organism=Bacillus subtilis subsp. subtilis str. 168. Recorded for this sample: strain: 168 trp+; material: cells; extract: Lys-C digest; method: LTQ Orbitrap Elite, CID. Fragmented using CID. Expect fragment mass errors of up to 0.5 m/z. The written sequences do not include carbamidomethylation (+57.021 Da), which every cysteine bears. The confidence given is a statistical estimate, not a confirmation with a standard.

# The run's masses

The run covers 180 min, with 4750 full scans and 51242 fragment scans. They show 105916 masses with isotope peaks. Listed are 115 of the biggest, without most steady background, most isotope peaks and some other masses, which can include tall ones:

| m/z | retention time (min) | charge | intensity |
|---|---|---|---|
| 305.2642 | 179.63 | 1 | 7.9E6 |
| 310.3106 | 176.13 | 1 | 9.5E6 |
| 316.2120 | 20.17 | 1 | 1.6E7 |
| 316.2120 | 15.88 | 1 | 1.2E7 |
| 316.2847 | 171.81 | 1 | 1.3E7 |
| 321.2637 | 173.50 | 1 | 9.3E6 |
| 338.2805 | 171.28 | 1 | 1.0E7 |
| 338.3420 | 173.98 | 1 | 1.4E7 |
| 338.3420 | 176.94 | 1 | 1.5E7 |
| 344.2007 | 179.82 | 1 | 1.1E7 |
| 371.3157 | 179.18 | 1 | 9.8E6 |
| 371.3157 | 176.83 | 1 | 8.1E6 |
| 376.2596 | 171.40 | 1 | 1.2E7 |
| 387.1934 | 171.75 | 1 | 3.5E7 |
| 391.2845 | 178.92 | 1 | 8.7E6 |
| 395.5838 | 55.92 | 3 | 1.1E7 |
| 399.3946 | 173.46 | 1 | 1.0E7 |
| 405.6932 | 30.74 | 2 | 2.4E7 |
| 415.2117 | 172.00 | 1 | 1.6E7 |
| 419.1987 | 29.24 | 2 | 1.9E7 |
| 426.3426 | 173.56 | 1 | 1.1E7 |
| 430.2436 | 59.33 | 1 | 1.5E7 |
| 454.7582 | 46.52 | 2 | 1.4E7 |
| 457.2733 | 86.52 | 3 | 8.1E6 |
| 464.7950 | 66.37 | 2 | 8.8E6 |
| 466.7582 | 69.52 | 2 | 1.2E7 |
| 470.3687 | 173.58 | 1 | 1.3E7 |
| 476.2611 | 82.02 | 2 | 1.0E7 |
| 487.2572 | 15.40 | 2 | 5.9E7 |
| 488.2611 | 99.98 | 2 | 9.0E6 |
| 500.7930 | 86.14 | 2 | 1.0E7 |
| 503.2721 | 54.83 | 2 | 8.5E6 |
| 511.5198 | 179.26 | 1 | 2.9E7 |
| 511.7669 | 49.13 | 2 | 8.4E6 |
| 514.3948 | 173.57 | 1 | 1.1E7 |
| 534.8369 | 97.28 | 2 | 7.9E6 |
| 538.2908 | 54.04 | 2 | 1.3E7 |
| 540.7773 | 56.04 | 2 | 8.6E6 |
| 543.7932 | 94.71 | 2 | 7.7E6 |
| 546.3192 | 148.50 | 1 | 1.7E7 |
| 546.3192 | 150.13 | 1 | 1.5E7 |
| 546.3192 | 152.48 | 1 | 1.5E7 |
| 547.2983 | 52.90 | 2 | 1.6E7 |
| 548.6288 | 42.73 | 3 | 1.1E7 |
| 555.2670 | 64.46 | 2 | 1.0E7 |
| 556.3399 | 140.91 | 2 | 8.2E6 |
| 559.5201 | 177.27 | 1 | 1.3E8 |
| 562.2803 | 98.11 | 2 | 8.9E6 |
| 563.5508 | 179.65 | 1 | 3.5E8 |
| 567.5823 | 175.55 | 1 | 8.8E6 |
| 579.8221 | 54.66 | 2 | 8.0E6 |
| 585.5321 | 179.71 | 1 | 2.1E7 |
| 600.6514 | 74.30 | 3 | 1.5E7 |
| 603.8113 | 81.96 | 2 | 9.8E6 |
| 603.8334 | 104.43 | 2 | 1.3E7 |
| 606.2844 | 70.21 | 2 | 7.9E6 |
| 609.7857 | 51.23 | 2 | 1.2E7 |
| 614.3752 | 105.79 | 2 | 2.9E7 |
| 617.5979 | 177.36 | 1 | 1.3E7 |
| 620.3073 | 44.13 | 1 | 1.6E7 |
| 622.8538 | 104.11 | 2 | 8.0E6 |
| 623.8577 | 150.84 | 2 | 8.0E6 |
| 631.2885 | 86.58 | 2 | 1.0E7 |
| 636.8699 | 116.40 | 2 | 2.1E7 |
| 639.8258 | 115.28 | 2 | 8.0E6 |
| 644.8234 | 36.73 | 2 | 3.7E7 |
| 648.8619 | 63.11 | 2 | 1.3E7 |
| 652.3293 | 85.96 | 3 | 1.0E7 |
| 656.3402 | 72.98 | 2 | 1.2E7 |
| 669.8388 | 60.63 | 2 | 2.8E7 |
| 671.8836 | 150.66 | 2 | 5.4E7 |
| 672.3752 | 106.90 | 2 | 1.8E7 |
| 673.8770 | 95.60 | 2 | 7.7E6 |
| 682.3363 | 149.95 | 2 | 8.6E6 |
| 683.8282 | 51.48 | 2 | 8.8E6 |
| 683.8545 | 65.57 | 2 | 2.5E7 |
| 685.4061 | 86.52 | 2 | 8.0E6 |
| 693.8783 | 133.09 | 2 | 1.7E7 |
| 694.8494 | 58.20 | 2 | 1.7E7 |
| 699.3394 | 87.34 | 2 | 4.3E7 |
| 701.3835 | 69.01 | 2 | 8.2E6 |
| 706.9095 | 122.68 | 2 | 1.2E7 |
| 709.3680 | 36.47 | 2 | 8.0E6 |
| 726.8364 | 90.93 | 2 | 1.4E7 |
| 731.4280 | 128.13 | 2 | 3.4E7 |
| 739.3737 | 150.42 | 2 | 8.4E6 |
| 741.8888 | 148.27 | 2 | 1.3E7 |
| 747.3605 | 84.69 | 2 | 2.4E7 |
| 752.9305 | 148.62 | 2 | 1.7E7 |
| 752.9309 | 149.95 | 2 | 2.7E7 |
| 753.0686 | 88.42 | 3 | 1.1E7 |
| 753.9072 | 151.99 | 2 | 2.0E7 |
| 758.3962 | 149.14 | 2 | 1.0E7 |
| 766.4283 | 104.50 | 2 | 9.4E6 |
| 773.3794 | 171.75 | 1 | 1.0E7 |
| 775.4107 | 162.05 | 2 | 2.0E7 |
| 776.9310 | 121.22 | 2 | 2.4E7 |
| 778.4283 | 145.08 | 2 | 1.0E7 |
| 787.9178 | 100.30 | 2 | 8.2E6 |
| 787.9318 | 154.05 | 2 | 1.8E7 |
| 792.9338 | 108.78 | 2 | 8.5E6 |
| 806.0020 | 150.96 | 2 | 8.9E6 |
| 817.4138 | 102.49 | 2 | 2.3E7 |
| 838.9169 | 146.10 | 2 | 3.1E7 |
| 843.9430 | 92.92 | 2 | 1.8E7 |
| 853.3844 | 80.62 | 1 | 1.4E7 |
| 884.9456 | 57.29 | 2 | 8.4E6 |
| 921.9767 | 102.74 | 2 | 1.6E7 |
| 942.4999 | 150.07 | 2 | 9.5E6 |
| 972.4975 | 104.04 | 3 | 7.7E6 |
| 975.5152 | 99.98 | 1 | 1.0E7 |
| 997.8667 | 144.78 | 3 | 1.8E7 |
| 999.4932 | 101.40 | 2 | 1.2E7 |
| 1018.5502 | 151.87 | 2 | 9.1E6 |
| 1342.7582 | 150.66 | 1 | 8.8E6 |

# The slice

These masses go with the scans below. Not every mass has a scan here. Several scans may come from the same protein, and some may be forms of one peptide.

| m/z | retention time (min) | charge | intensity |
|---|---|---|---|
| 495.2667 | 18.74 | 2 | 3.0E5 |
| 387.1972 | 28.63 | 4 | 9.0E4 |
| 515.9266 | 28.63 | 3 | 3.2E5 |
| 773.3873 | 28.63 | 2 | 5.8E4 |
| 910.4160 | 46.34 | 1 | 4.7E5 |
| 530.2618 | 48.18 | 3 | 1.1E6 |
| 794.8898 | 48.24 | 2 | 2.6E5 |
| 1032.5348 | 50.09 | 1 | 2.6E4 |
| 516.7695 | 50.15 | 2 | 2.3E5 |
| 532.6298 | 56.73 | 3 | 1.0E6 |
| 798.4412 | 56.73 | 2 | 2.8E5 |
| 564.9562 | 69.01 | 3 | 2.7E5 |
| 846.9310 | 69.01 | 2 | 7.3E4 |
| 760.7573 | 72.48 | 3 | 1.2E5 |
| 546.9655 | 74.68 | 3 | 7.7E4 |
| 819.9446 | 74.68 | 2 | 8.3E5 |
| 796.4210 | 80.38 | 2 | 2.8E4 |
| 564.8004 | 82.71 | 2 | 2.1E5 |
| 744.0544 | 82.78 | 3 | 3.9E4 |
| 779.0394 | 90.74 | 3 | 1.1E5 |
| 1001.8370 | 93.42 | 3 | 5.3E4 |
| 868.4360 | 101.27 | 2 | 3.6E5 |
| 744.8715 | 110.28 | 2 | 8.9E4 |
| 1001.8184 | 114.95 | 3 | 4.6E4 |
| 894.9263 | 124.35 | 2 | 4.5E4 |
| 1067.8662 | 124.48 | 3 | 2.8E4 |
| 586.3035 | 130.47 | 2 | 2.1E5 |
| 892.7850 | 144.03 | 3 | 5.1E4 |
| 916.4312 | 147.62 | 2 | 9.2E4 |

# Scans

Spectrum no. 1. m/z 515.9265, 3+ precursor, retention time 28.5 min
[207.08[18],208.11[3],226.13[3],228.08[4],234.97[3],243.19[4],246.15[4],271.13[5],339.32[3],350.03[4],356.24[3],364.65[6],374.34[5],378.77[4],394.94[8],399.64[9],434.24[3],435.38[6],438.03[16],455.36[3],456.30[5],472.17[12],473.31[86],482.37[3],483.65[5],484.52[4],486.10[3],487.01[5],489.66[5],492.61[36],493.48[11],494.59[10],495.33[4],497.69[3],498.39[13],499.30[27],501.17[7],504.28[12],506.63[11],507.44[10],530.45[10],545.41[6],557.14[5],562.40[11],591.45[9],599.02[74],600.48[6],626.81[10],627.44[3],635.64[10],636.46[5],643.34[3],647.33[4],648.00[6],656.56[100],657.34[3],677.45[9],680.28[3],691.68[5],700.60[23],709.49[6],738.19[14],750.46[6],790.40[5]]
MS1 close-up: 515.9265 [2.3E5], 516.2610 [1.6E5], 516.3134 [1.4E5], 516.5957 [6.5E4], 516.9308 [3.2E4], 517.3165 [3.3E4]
Peak annotations:
- 434.24: y4
- 562.40: y5 +Q
- 677.45: y6 +D
- 339.32: y6^2
- 790.40: y7 +L
- 530.45: y9^2 +RI
- 599.02: y10^2 +H
- 399.64: y10^3
- 656.56: y11^2 +D
- 438.03: y11^3
- 738.19: y12^2 +Y
- 350.03: b3 +AYD
- 643.34: b5 +HR
- 635.64: b11^2
- 700.60: b12^2 +E
- 591.45: b10-H2O^2
- 626.81: b11-H2O^2
- 207.08: a2
- 492.61: b8^2 or y12^3
Rank 1: AYDHRILDQSAEK (99%)

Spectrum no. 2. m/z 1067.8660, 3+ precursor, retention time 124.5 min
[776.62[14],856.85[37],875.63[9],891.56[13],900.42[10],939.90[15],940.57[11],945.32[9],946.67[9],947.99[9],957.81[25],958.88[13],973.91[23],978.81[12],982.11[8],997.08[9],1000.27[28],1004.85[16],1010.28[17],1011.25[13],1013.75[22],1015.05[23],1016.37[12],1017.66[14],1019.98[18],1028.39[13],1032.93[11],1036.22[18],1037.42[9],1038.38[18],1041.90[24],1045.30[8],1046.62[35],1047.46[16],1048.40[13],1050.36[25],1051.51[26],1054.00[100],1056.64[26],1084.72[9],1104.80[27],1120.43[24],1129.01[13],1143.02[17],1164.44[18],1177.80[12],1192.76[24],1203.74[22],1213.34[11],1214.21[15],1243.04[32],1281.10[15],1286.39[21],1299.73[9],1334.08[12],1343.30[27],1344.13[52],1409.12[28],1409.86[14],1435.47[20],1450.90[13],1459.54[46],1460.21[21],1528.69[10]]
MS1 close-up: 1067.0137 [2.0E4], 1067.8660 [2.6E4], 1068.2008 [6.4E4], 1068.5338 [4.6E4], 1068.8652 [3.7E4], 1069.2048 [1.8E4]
Peak annotations:
- 875.63: y9
- 946.67: y10 +A
- 1017.66: y11 +A
- 1203.74: y13 +VS
- 856.85: y17^2
- 1243.04: y24^2
- 1286.39: y25^2 +S
- 1343.30: y26^2 +N
- 1459.54: y28^2 +TM
- 1000.27: b17^2
- 1435.47: b27^2
- 900.42: b8-H2O
Rank 1: (carb)-LQTMNSTVEQLSDRSQHVSAAVSGIADVSK (75%)

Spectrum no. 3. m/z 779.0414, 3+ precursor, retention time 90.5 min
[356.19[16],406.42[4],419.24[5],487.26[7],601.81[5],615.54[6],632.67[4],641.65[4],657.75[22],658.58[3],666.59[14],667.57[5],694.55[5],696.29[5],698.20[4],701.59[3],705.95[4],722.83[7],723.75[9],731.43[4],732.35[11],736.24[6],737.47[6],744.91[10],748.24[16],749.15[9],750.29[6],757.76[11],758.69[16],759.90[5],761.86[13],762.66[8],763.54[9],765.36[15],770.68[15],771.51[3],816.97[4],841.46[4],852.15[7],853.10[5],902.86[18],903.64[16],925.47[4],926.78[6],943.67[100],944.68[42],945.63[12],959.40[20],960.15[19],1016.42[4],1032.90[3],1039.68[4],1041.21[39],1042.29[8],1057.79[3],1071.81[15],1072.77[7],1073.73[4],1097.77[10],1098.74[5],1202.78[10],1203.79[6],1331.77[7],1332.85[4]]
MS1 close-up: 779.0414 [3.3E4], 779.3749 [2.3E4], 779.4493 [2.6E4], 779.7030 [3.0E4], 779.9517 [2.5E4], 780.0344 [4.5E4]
Peak annotations:
- 1016.42: y10
- 748.24: y14^2
- 852.15: y16^2 +AH
- 902.86: y17^2 +T
- 959.40: y18^2 +I
- 419.24: b3 +(carb)-VLY
- 841.46: b7
Rank 1: (carb)-VLYITAHPHDEATSYSMATGK (35%)

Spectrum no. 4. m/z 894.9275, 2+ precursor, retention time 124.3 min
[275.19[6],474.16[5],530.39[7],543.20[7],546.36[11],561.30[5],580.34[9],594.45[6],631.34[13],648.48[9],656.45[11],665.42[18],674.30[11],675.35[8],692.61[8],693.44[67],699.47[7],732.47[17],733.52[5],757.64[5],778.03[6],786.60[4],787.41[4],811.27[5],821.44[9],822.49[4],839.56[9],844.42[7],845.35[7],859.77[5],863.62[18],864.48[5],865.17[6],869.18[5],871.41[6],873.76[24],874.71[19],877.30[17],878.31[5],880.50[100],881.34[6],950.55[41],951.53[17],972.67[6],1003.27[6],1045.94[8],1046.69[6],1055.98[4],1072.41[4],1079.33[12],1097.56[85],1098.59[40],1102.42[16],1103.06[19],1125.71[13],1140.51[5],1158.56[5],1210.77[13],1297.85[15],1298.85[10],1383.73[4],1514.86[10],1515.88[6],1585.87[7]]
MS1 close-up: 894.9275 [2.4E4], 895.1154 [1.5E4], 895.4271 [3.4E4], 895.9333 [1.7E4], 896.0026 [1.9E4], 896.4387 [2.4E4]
Peak annotations:
- 275.19: y3 +AGK
- 631.34: y6 +NEI
- 732.47: y7 +T
- 863.62: y8 +M
- 950.55: y9 +S
- 1097.56: y10 +F
- 1210.77: y11 +I
- 1297.85: y12 +S
- 692.61: b6
- 839.56: b7 +F
- 1158.56: b10 +SMT
- 1514.86: b13 +NEI
- 1585.87: b14 +A
- 474.16: b4-H2O
- 561.30: b5-H2O
- 674.30: b6-H2O
- 821.44: b7-H2O
- 1140.51: b10-H2O
- 1383.73: b12-H2O
- 733.52: y7 iso1
- 864.48: y8 iso1
- 951.53: y9 iso1
- 1098.59: y10 iso1
- 1298.85: y12 iso1
- 1515.88: b13 iso1
Rank 1: ESFQSIFSMTNEIAGK (99%)

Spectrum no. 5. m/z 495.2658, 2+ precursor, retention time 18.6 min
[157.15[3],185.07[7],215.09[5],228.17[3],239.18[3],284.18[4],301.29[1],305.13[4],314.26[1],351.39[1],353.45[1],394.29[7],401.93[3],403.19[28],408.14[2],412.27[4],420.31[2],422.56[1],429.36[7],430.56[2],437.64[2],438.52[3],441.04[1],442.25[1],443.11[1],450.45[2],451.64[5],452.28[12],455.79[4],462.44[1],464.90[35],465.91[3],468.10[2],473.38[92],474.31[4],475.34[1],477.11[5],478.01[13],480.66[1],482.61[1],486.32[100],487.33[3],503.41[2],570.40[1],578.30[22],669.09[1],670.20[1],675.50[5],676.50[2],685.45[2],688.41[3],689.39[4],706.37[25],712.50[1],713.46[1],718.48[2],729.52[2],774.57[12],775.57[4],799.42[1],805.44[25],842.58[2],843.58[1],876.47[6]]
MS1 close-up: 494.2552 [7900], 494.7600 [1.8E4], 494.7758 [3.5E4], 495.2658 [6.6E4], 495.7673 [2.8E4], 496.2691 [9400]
Peak annotations:
- 305.13: y3 +SAK
- 420.31: y4 +D
- 578.30: y6 +SA
- 706.37: y7 +Q
- 805.44: y8 +V
- 876.47: y9 +A
- 185.07: b2 +LA
- 284.18: b3 +V
- 412.27: b4 +Q
- 688.41: y7-H2O
- 689.39: y7-NH3
- 394.29: b4-H2O
- 157.15: a2
- 403.19: y4-NH3 or y8^2
- 486.32: precursor-H2O^2
Rank 1: LAVQSADSAK (99%)

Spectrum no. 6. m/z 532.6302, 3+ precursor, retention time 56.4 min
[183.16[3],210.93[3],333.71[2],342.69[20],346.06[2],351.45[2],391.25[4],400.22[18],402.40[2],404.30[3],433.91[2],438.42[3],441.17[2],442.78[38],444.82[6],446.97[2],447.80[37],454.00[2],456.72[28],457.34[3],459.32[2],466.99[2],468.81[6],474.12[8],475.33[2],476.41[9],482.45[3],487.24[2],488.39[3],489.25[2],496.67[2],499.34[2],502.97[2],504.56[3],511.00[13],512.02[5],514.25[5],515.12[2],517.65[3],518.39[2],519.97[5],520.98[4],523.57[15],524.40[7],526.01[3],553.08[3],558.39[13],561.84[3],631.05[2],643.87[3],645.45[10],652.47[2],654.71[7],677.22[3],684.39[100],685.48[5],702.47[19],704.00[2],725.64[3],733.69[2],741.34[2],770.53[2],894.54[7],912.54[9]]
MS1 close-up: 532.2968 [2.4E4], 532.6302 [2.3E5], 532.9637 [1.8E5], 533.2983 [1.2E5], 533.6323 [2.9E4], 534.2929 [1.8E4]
Peak annotations:
- 474.12: y4
- 684.39: y6 +PL
- 447.80: y8^2 +PI
- 476.41: y9^2 +G
- 519.97: y10^2 +S
- 459.32: b5
- 558.39: b6 +V
- 645.45: b7 +S
- 702.47: b8 +G
- 400.22: b9^2 +P
- 912.54: b10 +I
- 456.72: b10^2
- 561.84: b12^2 +PL
- 511.00: y10-H2O^2
- 342.69: b8-H2O^2 or y6^2
- 685.48: y6 iso1
Rank 1: RSGASVSGPIPLPTEK (99%)

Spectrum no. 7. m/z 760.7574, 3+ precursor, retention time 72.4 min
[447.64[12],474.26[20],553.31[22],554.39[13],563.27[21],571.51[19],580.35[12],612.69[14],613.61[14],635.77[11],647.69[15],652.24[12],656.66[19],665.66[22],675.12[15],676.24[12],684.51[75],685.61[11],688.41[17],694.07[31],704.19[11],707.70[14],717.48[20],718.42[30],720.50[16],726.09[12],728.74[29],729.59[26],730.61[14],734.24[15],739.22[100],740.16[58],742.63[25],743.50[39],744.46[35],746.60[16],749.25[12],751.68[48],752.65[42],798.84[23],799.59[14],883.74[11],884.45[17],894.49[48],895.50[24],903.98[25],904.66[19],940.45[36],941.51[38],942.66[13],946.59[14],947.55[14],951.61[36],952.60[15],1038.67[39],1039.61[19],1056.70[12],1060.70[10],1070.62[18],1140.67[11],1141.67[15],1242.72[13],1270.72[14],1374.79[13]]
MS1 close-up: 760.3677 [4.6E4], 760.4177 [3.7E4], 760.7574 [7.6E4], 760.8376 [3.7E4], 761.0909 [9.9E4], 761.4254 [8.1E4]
Relative to scan 6, this peptide measures about 684.38 Da heavier. Shared peaks include that scan's y4 and y6. Moved by the same mass, divided by the ion's charge: scan 6's b6 to 1242.72 (b12 here), b9^2 to 742.63 (b15^2 here), b12^2 to 903.98 (b18^2 here).
Peak annotations:
- 474.26: y4
- 684.51: y6 +PL
- 894.49: y8 +PI
- 951.61: y9 +G
- 1038.67: y10 +S
- 720.50: y15^2
- 1056.70: b10
- 1242.72: b12 +SV
- 665.66: b13^2 +S
- 694.07: b14^2 +G
- 742.63: b15^2 +P
- 903.98: b18^2 +IPL
- 798.84: b16^2 or y16^2
- 685.61: y6 iso1
- 895.50: y8 iso1
Rank 1: IVETAK(carb)RSGASVSGPIPLPTEK (80%); else (carb)-IVETAKRSGASVSGPIPLPTEK (10%)
These differ only in where the modification sits.

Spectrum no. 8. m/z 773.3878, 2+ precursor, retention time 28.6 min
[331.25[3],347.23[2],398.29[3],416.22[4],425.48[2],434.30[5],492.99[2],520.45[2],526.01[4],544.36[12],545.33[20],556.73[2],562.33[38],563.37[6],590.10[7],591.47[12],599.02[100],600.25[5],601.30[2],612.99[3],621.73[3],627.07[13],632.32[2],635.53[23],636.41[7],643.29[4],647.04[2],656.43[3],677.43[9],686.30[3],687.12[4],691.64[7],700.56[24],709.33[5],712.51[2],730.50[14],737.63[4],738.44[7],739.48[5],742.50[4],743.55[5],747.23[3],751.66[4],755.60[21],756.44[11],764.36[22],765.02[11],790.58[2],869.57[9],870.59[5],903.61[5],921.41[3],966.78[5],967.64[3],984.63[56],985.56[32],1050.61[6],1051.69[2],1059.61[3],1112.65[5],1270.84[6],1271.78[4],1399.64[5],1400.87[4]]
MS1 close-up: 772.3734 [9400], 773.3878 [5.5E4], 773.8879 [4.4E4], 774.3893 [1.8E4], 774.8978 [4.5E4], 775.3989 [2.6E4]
Same neutral mass as scan 1, at another charge and at about the same time. Shared peaks include scan 1's b5, b12^2, y4, y5, y6, y7, y10^2 and y11^2.
Peak annotations:
- 347.23: y3 +AEK
- 434.30: y4 +S
- 562.33: y5 +Q
- 677.43: y6 +D
- 790.58: y7 +L
- 903.61: y8 +I
- 1059.61: y9 +R
- 599.02: y10^2 +H
- 656.43: y11^2 +D
- 643.29: b5
- 869.57: b7 +IL
- 984.63: b8 +D
- 1112.65: b9 +Q
- 1270.84: b11 +SA
- 1399.64: b12 +E
- 700.56: b12^2
- 416.22: y4-H2O
- 544.36: y5-H2O
- 545.33: y5-NH3
- 738.44: b6-H2O
- 591.47: b10-H2O^2
- 627.07: b11-H2O^2
- 764.36: precursor-H2O^2
- 563.37: y5 iso1
- 870.59: b7 iso1
- 985.56: b8 iso1
- 1271.78: b11 iso1
Rank 1: AYDHRILDQSAEK (99%)

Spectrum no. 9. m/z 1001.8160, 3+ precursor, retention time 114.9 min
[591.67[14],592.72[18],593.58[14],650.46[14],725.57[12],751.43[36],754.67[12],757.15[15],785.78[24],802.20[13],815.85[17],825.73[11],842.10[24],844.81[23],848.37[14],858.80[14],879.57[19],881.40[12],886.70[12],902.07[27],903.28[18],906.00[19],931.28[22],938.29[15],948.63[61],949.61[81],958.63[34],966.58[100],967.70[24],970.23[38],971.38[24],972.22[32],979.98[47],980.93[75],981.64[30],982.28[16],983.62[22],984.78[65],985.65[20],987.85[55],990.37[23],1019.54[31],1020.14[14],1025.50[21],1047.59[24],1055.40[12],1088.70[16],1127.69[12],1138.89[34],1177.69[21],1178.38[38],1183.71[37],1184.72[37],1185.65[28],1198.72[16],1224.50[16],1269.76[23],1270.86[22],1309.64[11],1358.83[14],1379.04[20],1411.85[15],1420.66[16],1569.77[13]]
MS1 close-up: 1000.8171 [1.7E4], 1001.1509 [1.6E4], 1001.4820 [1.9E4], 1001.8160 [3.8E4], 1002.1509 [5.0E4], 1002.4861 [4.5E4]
Peak annotations:
- 650.46: y6
- 751.43: y7 +T
- 879.57: y8 +Q
- 966.58: y9 +S
- 990.37: y18^2
- 1025.50: b9
- 1269.76: b11 +LM
- 757.15: b13^2 +NE
- 1569.77: b14 +G
- 785.78: b14^2
- 842.10: b15^2 +L
- 906.00: b16^2 +Q
- 970.23: b17^2 +Q
- 1019.54: b18^2 +V
- 1177.69: b21^2 +SQT
- 1379.04: b25^2
- 967.70: y9 iso1
- 1270.86: b11 iso1
Rank 1: (carb)-VESSSHQLNLMNEGLQQVSQTSSDITK (70%)

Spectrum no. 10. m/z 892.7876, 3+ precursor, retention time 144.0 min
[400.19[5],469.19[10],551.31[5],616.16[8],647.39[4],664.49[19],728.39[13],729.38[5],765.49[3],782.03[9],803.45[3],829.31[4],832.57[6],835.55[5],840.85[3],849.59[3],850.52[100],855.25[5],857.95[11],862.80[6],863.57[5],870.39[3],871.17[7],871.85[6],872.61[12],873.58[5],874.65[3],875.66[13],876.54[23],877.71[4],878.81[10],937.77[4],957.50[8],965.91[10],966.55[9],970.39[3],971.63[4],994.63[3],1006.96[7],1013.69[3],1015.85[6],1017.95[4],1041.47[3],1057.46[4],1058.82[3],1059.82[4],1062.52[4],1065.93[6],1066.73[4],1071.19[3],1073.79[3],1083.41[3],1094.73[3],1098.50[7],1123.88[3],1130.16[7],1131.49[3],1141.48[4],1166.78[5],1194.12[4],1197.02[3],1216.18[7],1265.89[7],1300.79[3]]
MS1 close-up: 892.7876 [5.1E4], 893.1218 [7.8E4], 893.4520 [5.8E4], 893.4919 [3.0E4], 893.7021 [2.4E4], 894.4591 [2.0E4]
Peak annotations:
- 872.61: y8
- 971.63: y9 +V
- 1300.79: y12 +NQS
- 965.91: y18^2
- 1130.16: y21^2 +QTV
- 1194.12: y22^2 +Q
- 647.39: b5
- 803.45: b7 +VG
- 1062.52: b9 +QM
- 400.19: b3-H2O
- 728.39: b6-H2O
Rank 1: (carb)-FVQQTVGQMNSINQSVQQAEAVVK (75%)

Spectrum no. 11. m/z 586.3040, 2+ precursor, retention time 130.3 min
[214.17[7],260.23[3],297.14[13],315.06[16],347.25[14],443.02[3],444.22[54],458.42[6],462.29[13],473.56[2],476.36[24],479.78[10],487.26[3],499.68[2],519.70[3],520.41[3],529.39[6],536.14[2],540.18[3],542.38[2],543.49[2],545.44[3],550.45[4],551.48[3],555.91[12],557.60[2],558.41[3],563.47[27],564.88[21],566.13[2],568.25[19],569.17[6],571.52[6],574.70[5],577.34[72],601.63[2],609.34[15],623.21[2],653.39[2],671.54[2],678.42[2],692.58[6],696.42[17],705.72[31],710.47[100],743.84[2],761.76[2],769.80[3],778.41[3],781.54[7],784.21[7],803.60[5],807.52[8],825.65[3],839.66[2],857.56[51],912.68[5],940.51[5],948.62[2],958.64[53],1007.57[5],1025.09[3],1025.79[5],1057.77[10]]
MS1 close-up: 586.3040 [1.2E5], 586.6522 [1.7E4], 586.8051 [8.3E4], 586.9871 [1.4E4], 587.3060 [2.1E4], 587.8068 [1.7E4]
Peak annotations:
- 260.23: y2 +LK
- 347.25: y3 +S
- 476.36: y4 +E
- 563.47: y5 +S
- 710.47: y6 +F
- 857.56: y7 +F
- 958.64: y8 +T
- 479.78: y8^2
- 1057.77: y9 +V
- 529.39: y9^2
- 214.17: b2 +(carb)-AV
- 315.06: b3 +T
- 462.29: b4 +F
- 609.34: b5 +F
- 696.42: b6 +S
- 458.42: y4-H2O
- 545.44: y5-H2O
- 940.51: y8-H2O
- 297.14: b3-H2O
- 444.22: b4-H2O
- 678.42: b6-H2O
- 807.52: b7-H2O
- 1007.57: b9-H2O
- 577.34: precursor-H2O^2
Rank 1: (carb)-AVTFFSESLK (90%)

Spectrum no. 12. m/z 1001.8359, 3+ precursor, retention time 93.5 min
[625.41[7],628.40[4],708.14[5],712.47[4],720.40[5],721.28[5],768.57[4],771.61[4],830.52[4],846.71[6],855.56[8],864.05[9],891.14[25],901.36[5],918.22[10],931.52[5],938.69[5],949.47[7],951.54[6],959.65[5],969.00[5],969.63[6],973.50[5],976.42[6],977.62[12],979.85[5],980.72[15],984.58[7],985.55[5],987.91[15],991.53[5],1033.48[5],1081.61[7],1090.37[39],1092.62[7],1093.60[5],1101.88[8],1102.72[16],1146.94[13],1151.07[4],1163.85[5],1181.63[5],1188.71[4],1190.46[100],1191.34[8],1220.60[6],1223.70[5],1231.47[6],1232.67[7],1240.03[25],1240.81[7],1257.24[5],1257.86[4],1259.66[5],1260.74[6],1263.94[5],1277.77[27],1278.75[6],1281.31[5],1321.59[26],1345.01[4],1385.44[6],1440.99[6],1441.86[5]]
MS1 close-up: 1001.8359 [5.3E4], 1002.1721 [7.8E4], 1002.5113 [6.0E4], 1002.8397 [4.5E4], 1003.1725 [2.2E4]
Peak annotations:
- 977.62: y9
- 1092.62: y10 +D
- 1220.60: y12 +GA
- 1277.77: y13 +G
- 891.14: y17^2
- 1090.37: y21^2
- 1146.94: y22^2 +I
- 1190.46: y23^2 +S
- 1240.03: y24^2 +V
- 1321.59: y25^2 +Y
- 1385.44: y26^2 +Q
- 625.41: b5
- 712.47: b6 +S
- 1223.70: b11
- 864.05: b15^2
- 1281.31: b24^2
- 1259.66: y13-H2O
- 918.22: y26-H2O^3 or y26-NH3^3
- 1093.60: y10 iso1
- 1278.75: y13 iso1
Rank 1: FSQYVSINQGVARIYGGADNGTYVQAPK (99%)

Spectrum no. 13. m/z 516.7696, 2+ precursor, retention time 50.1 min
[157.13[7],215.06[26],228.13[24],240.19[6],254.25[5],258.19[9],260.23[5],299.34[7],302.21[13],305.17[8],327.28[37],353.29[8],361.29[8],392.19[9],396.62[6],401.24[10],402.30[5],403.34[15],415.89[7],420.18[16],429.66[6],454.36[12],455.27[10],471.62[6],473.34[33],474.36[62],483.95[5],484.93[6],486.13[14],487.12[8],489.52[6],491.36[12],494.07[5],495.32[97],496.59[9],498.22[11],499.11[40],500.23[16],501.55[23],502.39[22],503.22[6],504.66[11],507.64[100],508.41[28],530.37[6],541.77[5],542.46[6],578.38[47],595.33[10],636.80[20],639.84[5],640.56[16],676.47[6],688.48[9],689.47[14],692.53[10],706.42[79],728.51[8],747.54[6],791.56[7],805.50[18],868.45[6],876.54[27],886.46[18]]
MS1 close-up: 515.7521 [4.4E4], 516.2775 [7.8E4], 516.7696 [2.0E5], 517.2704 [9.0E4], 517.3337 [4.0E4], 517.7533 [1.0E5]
Relative to scan 5, this peptide measures about 43.01 Da heavier. The peaks in common include scan 5's y3, y4, y6, y7, y8 and y9. Shifted by that mass: that scan's b2 to 228.13, b3 to 327.28.
Peak annotations:
- 305.17: y3 +SAK
- 420.18: y4 +D
- 491.36: y5 +A
- 578.38: y6 +S
- 706.42: y7 +Q
- 805.50: y8 +V
- 876.54: y9 +A
- 157.13: b1 +(carb)-L
- 228.13: b2 +A
- 327.28: b3 +V
- 542.46: b5 +QS
- 728.51: b7 +AD
- 886.46: b9 +SA
- 595.33: b6-H2O
- 868.45: b9-H2O
- 299.34: a3
- 403.34: y8^2 or y4-NH3
- 507.64: precursor-H2O^2
Rank 1: (carb)-LAVQSADSAK (90%)

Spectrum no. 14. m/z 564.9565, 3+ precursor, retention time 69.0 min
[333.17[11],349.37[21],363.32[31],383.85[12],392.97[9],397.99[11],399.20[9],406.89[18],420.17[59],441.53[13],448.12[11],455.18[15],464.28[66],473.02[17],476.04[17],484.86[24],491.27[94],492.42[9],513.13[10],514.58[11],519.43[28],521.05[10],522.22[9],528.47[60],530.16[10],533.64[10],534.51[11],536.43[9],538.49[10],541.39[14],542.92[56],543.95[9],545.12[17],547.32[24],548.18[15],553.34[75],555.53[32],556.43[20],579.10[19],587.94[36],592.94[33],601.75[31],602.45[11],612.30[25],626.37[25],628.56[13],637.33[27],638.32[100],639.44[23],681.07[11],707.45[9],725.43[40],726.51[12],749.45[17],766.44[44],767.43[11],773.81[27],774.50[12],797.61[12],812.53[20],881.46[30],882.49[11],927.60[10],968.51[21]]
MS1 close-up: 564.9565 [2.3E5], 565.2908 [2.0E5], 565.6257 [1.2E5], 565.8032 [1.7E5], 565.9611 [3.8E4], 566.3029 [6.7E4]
Peak annotations:
- 333.17: y3 +ADK
- 420.17: y4 +S
- 491.27: y5 +A
- 638.32: y6 +F
- 766.44: y7 +Q
- 383.85: y7^2
- 881.46: y8 +D
- 968.51: y9 +S
- 484.86: y9^2
- 541.39: y10^2 +L
- 797.61: y15^2
- 612.30: b6
- 725.43: b7 +L
- 363.32: b7^2
- 812.53: b8 +S
- 406.89: b8^2
- 927.60: b9 +D
- 464.28: b9^2
- 528.47: b10^2 +Q
- 601.75: b11^2 +F
- 637.33: b12^2 +A
- 681.07: b13^2 +S
- 773.81: b15^2 +AD
- 592.94: b11-H2O^2
- 707.45: b7-H2O or b14-H2O^2
- 492.42: y5 iso1
- 639.44: y6 iso1
- 726.51: b7 iso1
- 767.43: y7 iso1
- 882.49: y8 iso1
Rank 1: VGRLGELSDQFASADK (99%)

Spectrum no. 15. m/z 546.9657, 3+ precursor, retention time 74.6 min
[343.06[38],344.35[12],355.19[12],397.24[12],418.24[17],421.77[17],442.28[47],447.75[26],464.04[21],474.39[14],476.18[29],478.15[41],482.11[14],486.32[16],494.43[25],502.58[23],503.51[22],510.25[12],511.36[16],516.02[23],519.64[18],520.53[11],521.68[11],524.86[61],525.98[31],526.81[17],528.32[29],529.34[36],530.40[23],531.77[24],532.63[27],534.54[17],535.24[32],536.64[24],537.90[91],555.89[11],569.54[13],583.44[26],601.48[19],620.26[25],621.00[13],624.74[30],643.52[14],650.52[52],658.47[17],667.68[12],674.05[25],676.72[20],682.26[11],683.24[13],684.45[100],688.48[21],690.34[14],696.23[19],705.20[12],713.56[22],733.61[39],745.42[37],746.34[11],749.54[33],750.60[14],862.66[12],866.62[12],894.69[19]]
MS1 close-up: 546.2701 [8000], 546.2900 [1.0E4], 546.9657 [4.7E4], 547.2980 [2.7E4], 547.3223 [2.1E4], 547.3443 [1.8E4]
Against scan 6, this peptide measures about 43.01 Da heavier. Shared peaks include scan 6's y4, y6 and y8^2. Shifted by that mass, divided by the ion's charge: scan 6's b7 to 688.48, b8 to 745.42, b9^2 to 421.77, b10^2 to 478.15.
Peak annotations:
- 474.39: y4
- 684.45: y6 +PL
- 447.75: y8^2 +PI
- 569.54: y11^2 +VSG
- 688.48: b7
- 745.42: b8 +G
- 421.77: b9^2 +P
- 478.15: b10^2 +I
- 397.24: b4-H2O
- 583.44: b12^2 or b6-H2O
- 746.34: b8 iso1
Rank 1: (carb)-RSGASVSGPIPLPTEK (75%)

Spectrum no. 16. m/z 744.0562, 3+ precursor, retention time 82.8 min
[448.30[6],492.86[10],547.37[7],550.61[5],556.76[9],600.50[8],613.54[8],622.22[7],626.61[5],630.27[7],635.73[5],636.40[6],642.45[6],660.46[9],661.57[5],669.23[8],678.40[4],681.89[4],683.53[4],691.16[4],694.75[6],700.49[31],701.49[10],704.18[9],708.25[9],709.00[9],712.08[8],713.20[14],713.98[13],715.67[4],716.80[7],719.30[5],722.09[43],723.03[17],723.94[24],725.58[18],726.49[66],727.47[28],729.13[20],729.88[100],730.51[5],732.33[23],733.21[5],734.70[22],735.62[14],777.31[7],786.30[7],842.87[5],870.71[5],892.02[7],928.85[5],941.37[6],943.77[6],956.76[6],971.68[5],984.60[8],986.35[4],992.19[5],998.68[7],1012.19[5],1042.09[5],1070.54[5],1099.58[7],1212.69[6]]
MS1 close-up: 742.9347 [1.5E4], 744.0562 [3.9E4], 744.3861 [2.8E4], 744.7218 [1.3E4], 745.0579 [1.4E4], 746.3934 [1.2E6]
Peak annotations:
- 448.30: y4
- 547.37: y5 +V
- 660.46: y6 +I
- 984.60: b8
- 492.86: b8^2
- 556.76: b9^2 +Q
- 600.50: b10^2 +S
- 700.49: b12^2 +AE
- 892.02: b15^2 +K(carb)IV
- 642.45: y6-H2O
- 729.13: y13-H2O^2
- 661.57: y6 iso1
Rank 1: AYDHRILDQSAEK(carb)IVETAK (90%)

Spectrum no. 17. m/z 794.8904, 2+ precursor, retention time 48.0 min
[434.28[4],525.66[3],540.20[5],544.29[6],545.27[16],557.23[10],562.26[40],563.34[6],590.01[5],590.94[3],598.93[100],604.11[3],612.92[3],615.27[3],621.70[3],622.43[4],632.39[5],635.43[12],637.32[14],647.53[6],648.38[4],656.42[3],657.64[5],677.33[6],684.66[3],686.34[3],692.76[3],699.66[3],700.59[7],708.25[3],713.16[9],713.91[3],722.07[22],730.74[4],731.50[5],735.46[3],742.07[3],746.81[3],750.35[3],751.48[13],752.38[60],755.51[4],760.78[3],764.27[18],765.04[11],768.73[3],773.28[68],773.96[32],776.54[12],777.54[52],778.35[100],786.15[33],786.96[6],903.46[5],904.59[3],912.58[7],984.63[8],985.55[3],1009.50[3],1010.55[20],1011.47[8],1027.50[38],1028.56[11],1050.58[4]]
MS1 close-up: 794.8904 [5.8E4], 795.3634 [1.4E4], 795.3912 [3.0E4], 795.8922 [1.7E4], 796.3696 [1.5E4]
Relative to scan 8, the neutral mass is about 43.01 Da heavier. The peaks in common include that scan's y4, y5, y6, y8 and y10^2. Shifted by that mass, divided by the ion's charge: that scan's b5 to 686.34, b7 to 912.58, b8 to 1027.50, b12^2 to 722.07.
Peak annotations:
- 434.28: y4
- 562.26: y5 +Q
- 677.33: y6 +D
- 903.46: y8 +IL
- 598.93: y10^2 +HR
- 686.34: b5
- 912.58: b7 +IL
- 1027.50: b8 +D
- 722.07: b12^2
- 544.29: y5-H2O
- 545.27: y5-NH3
- 1009.50: b8-H2O
- 1010.55: b8-NH3
- 786.15: precursor-H2O^2
- 563.34: y5 iso1
- 904.59: y8 iso1
- 1011.47: b8-NH3 iso1
- 1028.56: b8 iso1
Rank 1: (carb)-AYDHRILDQSAEK (85%)

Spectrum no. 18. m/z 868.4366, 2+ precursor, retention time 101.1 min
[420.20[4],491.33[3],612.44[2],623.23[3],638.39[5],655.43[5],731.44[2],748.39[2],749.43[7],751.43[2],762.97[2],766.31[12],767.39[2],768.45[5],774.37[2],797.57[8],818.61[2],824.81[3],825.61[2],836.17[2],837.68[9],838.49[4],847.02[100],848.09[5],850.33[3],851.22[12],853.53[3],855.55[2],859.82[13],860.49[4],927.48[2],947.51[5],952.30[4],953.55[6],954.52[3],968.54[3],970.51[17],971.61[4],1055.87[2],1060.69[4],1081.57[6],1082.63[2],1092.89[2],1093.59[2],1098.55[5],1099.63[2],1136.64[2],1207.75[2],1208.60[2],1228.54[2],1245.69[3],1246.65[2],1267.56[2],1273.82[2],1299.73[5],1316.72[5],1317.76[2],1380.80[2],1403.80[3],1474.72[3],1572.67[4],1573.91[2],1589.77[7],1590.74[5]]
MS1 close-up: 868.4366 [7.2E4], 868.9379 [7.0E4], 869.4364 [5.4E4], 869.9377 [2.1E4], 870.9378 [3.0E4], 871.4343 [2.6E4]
Against scan 14, the neutral mass is about 43.01 Da heavier. Shared peaks include scan 14's y4, y5, y7, y9 and y15^2. Moved by the same mass: that scan's b6 to 655.43, b7 to 768.45, b8 to 855.55, b9 to 970.51.
Peak annotations:
- 420.20: y4
- 491.33: y5 +A
- 766.31: y7 +QF
- 968.54: y9 +SD
- 1267.56: y12 +GEL
- 1380.80: y13 +L
- 797.57: y15^2 +GR
- 655.43: b6
- 768.45: b7 +L
- 855.55: b8 +S
- 970.51: b9 +D
- 1098.55: b10 +Q
- 1245.69: b11 +F
- 1316.72: b12 +A
- 1403.80: b13 +S
- 1474.72: b14 +A
- 1589.77: b15 +D
- 748.39: y7-H2O
- 749.43: y7-NH3
- 751.43: b7-NH3
- 953.55: b9-NH3
- 1299.73: b12-NH3
- 1572.67: b15-NH3
- 767.39: y7 iso1
- 954.52: b9-NH3 iso1
- 971.61: b9 iso1
- 1099.63: b10 iso1
- 1246.65: b11 iso1
- 1317.76: b12 iso1
- 1590.74: b15 iso1
Rank 1: (carb)-VGRLGELSDQFASADK (85%)

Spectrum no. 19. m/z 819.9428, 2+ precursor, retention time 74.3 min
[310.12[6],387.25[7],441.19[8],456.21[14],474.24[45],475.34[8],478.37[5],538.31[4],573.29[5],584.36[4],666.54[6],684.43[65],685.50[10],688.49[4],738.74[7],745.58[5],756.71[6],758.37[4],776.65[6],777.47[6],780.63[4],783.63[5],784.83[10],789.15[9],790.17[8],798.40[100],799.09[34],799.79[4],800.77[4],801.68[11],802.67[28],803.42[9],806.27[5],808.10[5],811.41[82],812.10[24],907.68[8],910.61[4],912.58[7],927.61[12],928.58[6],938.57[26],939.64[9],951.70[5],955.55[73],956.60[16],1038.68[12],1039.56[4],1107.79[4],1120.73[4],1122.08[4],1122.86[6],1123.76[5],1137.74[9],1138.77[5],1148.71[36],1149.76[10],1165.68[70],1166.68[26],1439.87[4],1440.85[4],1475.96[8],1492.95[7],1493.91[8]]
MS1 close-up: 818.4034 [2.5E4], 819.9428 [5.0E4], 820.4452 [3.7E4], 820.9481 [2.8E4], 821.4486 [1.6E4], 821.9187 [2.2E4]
Relative to scan 6, the neutral mass is about 43.00 Da heavier. Shared peaks include scan 6's y4 and y6. Shifted by that mass: that scan's b7 to 688.49, b10 to 955.55.
Peak annotations:
- 474.24: y4
- 684.43: y6 +PL
- 951.70: y9 +GPI
- 1038.68: y10 +S
- 1137.74: y11 +V
- 1439.87: y15
- 688.49: b7
- 955.55: b10 +GPI
- 1165.68: b12 +PL
- 1492.95: b15 +PTE
- 456.21: y4-H2O
- 1120.73: y11-NH3
- 584.36: b6-NH3
- 938.57: b10-NH3
- 1148.71: b12-NH3
- 387.25: a4
- 573.29: a6
- 927.61: a10
- 811.41: precursor-H2O^2
- 475.34: y4 iso1
- 685.50: y6 iso1
- 939.64: b10-NH3 iso1
- 956.60: b10 iso1
- 1039.56: y10 iso1
- 1138.77: y11 iso1
- 1149.76: b12-NH3 iso1
- 1166.68: b12 iso1
- 1440.85: y15 iso1
Rank 1: (carb)-RSGASVSGPIPLPTEK (80%)

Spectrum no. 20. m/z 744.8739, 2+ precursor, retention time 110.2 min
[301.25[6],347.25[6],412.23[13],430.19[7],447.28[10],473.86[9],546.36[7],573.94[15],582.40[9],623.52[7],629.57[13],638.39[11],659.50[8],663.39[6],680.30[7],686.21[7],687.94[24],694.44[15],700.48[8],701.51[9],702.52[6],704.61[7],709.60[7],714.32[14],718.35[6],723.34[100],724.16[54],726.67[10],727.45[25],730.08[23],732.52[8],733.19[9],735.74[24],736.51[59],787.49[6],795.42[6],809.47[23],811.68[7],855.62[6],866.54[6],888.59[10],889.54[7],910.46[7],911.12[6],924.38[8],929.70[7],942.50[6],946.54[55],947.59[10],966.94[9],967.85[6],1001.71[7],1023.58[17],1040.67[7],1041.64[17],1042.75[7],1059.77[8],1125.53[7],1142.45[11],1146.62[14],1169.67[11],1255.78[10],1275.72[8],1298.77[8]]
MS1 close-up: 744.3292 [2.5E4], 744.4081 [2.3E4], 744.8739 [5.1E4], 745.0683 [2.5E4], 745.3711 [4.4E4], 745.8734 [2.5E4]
Peak annotations:
- 347.25: y3 +LSK
- 623.52: y5 +FE
- 694.44: y6 +A
- 809.47: y7 +D
- 946.54: y8 +H
- 473.86: y8^2
- 1146.62: y10 +SL
- 573.94: y10^2
- 1275.72: y11 +E
- 638.39: y11^2
- 687.94: y12^2 +V
- 430.19: b4
- 680.30: b6 +LH
- 795.42: b7 +D
- 866.54: b8 +A
- 1142.45: b10 +FE
- 1255.78: b11 +L
- 1041.64: y9-H2O
- 412.23: b4-H2O
- 1125.53: b10-NH3
- 735.74: precursor-H2O^2
- 947.59: y8 iso1
- 1042.75: y9-H2O iso1
Rank 1: (carb)-AVESLHDAFELSK (85%)

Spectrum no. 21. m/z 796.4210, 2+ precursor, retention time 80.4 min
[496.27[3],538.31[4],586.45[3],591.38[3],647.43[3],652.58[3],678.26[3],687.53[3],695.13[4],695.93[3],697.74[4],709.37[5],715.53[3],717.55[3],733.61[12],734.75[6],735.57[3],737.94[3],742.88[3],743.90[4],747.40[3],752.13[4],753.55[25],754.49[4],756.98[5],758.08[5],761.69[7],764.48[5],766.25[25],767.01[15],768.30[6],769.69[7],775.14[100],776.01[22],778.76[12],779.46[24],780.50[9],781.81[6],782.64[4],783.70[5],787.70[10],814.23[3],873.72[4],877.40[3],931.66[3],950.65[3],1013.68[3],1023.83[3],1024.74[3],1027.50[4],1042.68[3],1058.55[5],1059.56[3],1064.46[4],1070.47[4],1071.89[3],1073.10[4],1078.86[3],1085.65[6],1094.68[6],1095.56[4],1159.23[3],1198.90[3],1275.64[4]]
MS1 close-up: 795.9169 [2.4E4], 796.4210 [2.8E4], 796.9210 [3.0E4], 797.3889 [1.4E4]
Peak annotations:
- 647.43: y5
- 1013.68: y9
- 775.14: b7
- 1058.55: b10 +GLL
- 787.70: precursor-H2O^2
- 776.01: b7 iso1
- 1059.56: b10 iso1
Rank 1: YTEQGPVGLLTDKK(carb) (70%); else YTEQGPVGLLTDK(carb)K (20%)
These differ only in where the modification sits.

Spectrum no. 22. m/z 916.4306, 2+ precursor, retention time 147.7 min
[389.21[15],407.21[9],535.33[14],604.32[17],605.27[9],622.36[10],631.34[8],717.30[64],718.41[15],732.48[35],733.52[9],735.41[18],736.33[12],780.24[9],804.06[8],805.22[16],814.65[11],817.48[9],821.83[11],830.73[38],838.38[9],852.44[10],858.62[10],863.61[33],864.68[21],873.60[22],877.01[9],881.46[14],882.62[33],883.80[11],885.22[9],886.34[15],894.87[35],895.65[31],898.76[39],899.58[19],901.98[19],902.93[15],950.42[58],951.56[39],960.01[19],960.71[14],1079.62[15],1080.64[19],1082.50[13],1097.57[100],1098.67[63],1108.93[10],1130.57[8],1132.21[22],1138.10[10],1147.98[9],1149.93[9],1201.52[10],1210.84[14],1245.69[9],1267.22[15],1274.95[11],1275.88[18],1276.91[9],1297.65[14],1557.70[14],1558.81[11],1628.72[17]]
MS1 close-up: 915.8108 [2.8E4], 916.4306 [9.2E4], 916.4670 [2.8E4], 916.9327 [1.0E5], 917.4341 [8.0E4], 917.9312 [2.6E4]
Against scan 4, this peptide measures about 43.01 Da heavier. Shared peaks include scan 4's y6, y7, y8, y9, y10 and y11. Moved by the same mass: that scan's b6 to 735.41, b7 to 882.62, b10 to 1201.52, b13 to 1557.70, b14 to 1628.72.
Peak annotations:
- 631.34: y6
- 732.48: y7 +T
- 863.61: y8 +M
- 950.42: y9 +S
- 1097.57: y10 +F
- 1210.84: y11 +I
- 830.73: y15^2
- 407.21: b3 +(carb)-ESF
- 535.33: b4 +Q
- 622.36: b5 +S
- 735.41: b6 +I
- 882.62: b7 +F
- 1201.52: b10 +SMT
- 1557.70: b13 +NEI
- 1628.72: b14 +A
- 1079.62: y10-H2O
- 1080.64: y10-NH3
- 389.21: b3-H2O
- 604.32: b5-H2O
- 717.30: b6-H2O
- 1082.50: b9-H2O
- 1297.65: y12 or b11-H2O
- 733.52: y7 iso1
- 864.68: y8 iso1
- 883.80: b7 iso1
- 951.56: y9 iso1
- 1098.67: y10 iso1
- 1558.81: b13 iso1
Rank 1: (carb)-ESFQSIFSMTNEIAGK (85%)

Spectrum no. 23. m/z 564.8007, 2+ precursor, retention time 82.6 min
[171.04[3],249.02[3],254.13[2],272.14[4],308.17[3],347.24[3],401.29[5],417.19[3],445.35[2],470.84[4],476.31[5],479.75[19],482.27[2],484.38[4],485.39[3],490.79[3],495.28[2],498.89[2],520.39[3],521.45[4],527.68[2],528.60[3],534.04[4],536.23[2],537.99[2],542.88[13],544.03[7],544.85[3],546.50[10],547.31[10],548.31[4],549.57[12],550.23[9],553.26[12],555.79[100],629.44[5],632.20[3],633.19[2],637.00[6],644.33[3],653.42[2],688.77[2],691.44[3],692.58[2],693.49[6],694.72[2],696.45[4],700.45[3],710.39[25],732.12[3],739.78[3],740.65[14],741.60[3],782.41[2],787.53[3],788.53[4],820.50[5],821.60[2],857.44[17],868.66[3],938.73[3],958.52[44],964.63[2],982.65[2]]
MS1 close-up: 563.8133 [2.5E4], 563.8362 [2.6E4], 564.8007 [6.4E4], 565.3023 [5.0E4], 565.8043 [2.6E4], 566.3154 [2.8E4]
Relative to scan 11, this peptide measures about 43.01 Da lighter. The peaks in common include scan 11's y3, y4, y6, y7, y8 and y8^2. Moved by the same mass: scan 11's b2 to 171.04, b3 to 272.14, b6 to 653.42.
Peak annotations:
- 347.24: y3 +SLK
- 476.31: y4 +E
- 710.39: y6 +FS
- 857.44: y7 +F
- 958.52: y8 +T
- 479.75: y8^2
- 171.04: b2 +AV
- 272.14: b3 +T
- 653.42: b6 +FFS
- 782.41: b7 +E
- 982.65: b9 +SL
- 254.13: b3-H2O
- 401.29: b4-H2O
- 555.79: precursor-H2O^2
Rank 1: AVTFFSESLK (99%)

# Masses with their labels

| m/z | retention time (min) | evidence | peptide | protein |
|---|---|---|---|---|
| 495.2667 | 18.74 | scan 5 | LAVQSADSAK | mcpB (or a close relative) |
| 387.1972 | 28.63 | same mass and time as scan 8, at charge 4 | AYDHRILDQSAEK | rpsJ |
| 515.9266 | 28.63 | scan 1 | AYDHRILDQSAEK | rpsJ |
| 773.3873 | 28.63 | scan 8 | AYDHRILDQSAEK | rpsJ |
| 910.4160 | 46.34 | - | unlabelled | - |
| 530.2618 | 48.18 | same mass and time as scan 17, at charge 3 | (carb)-AYDHRILDQSAEK | rpsJ |
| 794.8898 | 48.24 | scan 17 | (carb)-AYDHRILDQSAEK | rpsJ |
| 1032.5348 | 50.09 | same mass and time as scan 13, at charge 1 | (carb)-LAVQSADSAK | mcpB (or a close relative) |
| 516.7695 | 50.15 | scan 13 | (carb)-LAVQSADSAK | mcpB (or a close relative) |
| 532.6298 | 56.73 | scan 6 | RSGASVSGPIPLPTEK | rpsJ |
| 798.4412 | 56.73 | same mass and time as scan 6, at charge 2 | RSGASVSGPIPLPTEK | rpsJ |
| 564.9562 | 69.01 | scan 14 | VGRLGELSDQFASADK | azoR2 |
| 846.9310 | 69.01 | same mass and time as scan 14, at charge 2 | VGRLGELSDQFASADK | azoR2 |
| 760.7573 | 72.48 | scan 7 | IVETAK(carb)RSGASVSGPIPLPTEK (site uncertain) | rpsJ |
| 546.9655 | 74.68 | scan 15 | (carb)-RSGASVSGPIPLPTEK (uncertain) | rpsJ, if the peptide is right |
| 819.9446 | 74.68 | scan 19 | (carb)-RSGASVSGPIPLPTEK (uncertain) | rpsJ, if the peptide is right |
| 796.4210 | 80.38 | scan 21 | YTEQGPVGLLTDKK(carb) (site uncertain) | azoR2 |
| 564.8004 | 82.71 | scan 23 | AVTFFSESLK | mcpB |
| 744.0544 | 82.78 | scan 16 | AYDHRILDQSAEK(carb)IVETAK | rpsJ |
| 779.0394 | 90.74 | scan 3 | (carb)-VLYITAHPHDEATSYSMATGK (only a guess) | azoR2, if the peptide is right |
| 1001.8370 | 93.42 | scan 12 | FSQYVSINQGVARIYGGADNGTYVQAPK | mcpB |
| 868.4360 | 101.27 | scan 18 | (carb)-VGRLGELSDQFASADK | azoR2 |
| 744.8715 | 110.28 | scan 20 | (carb)-AVESLHDAFELSK | lysC |
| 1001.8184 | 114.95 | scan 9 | (carb)-VESSSHQLNLMNEGLQQVSQTSSDITK (uncertain) | mcpB, if the peptide is right |
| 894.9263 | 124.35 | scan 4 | ESFQSIFSMTNEIAGK | mcpB |
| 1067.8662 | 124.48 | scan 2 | (carb)-LQTMNSTVEQLSDRSQHVSAAVSGIADVSK (uncertain) | mcpB, if the peptide is right |
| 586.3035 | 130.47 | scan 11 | (carb)-AVTFFSESLK | mcpB |
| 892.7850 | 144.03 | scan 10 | (carb)-FVQQTVGQMNSINQSVQQAEAVVK (uncertain) | mcpB, if the peptide is right |
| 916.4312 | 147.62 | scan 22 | (carb)-ESFQSIFSMTNEIAGK | mcpB |

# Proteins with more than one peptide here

- Scans 1, 6, 7, 8, 16 and 17: 4 peptides of Small ribosomal subunit protein uS10 (rpsJ, P21471). These scans cover residues 12-46 of its 102 residues. Scans 15 and 19 may belong here too.
- Scans 4, 5, 11, 12, 13, 22 and 23: 4 peptides of Methyl-accepting chemotaxis protein McpB (mcpB, P39215). These scans cover residues 73-82, 99-126, 522-531 and 570-585 of its 662 residues. 1 of the peptides could also come from a close relative. Scans 2, 9 and 10 may belong here too.
- Scans 14, 18 and 21: 2 peptides of FMN-dependent NADH:quinone oxidoreductase 2 (azoR2, O32224). These scans cover residues 80-95 and 127-140 of its 211 residues. Scan 3 may belong here too.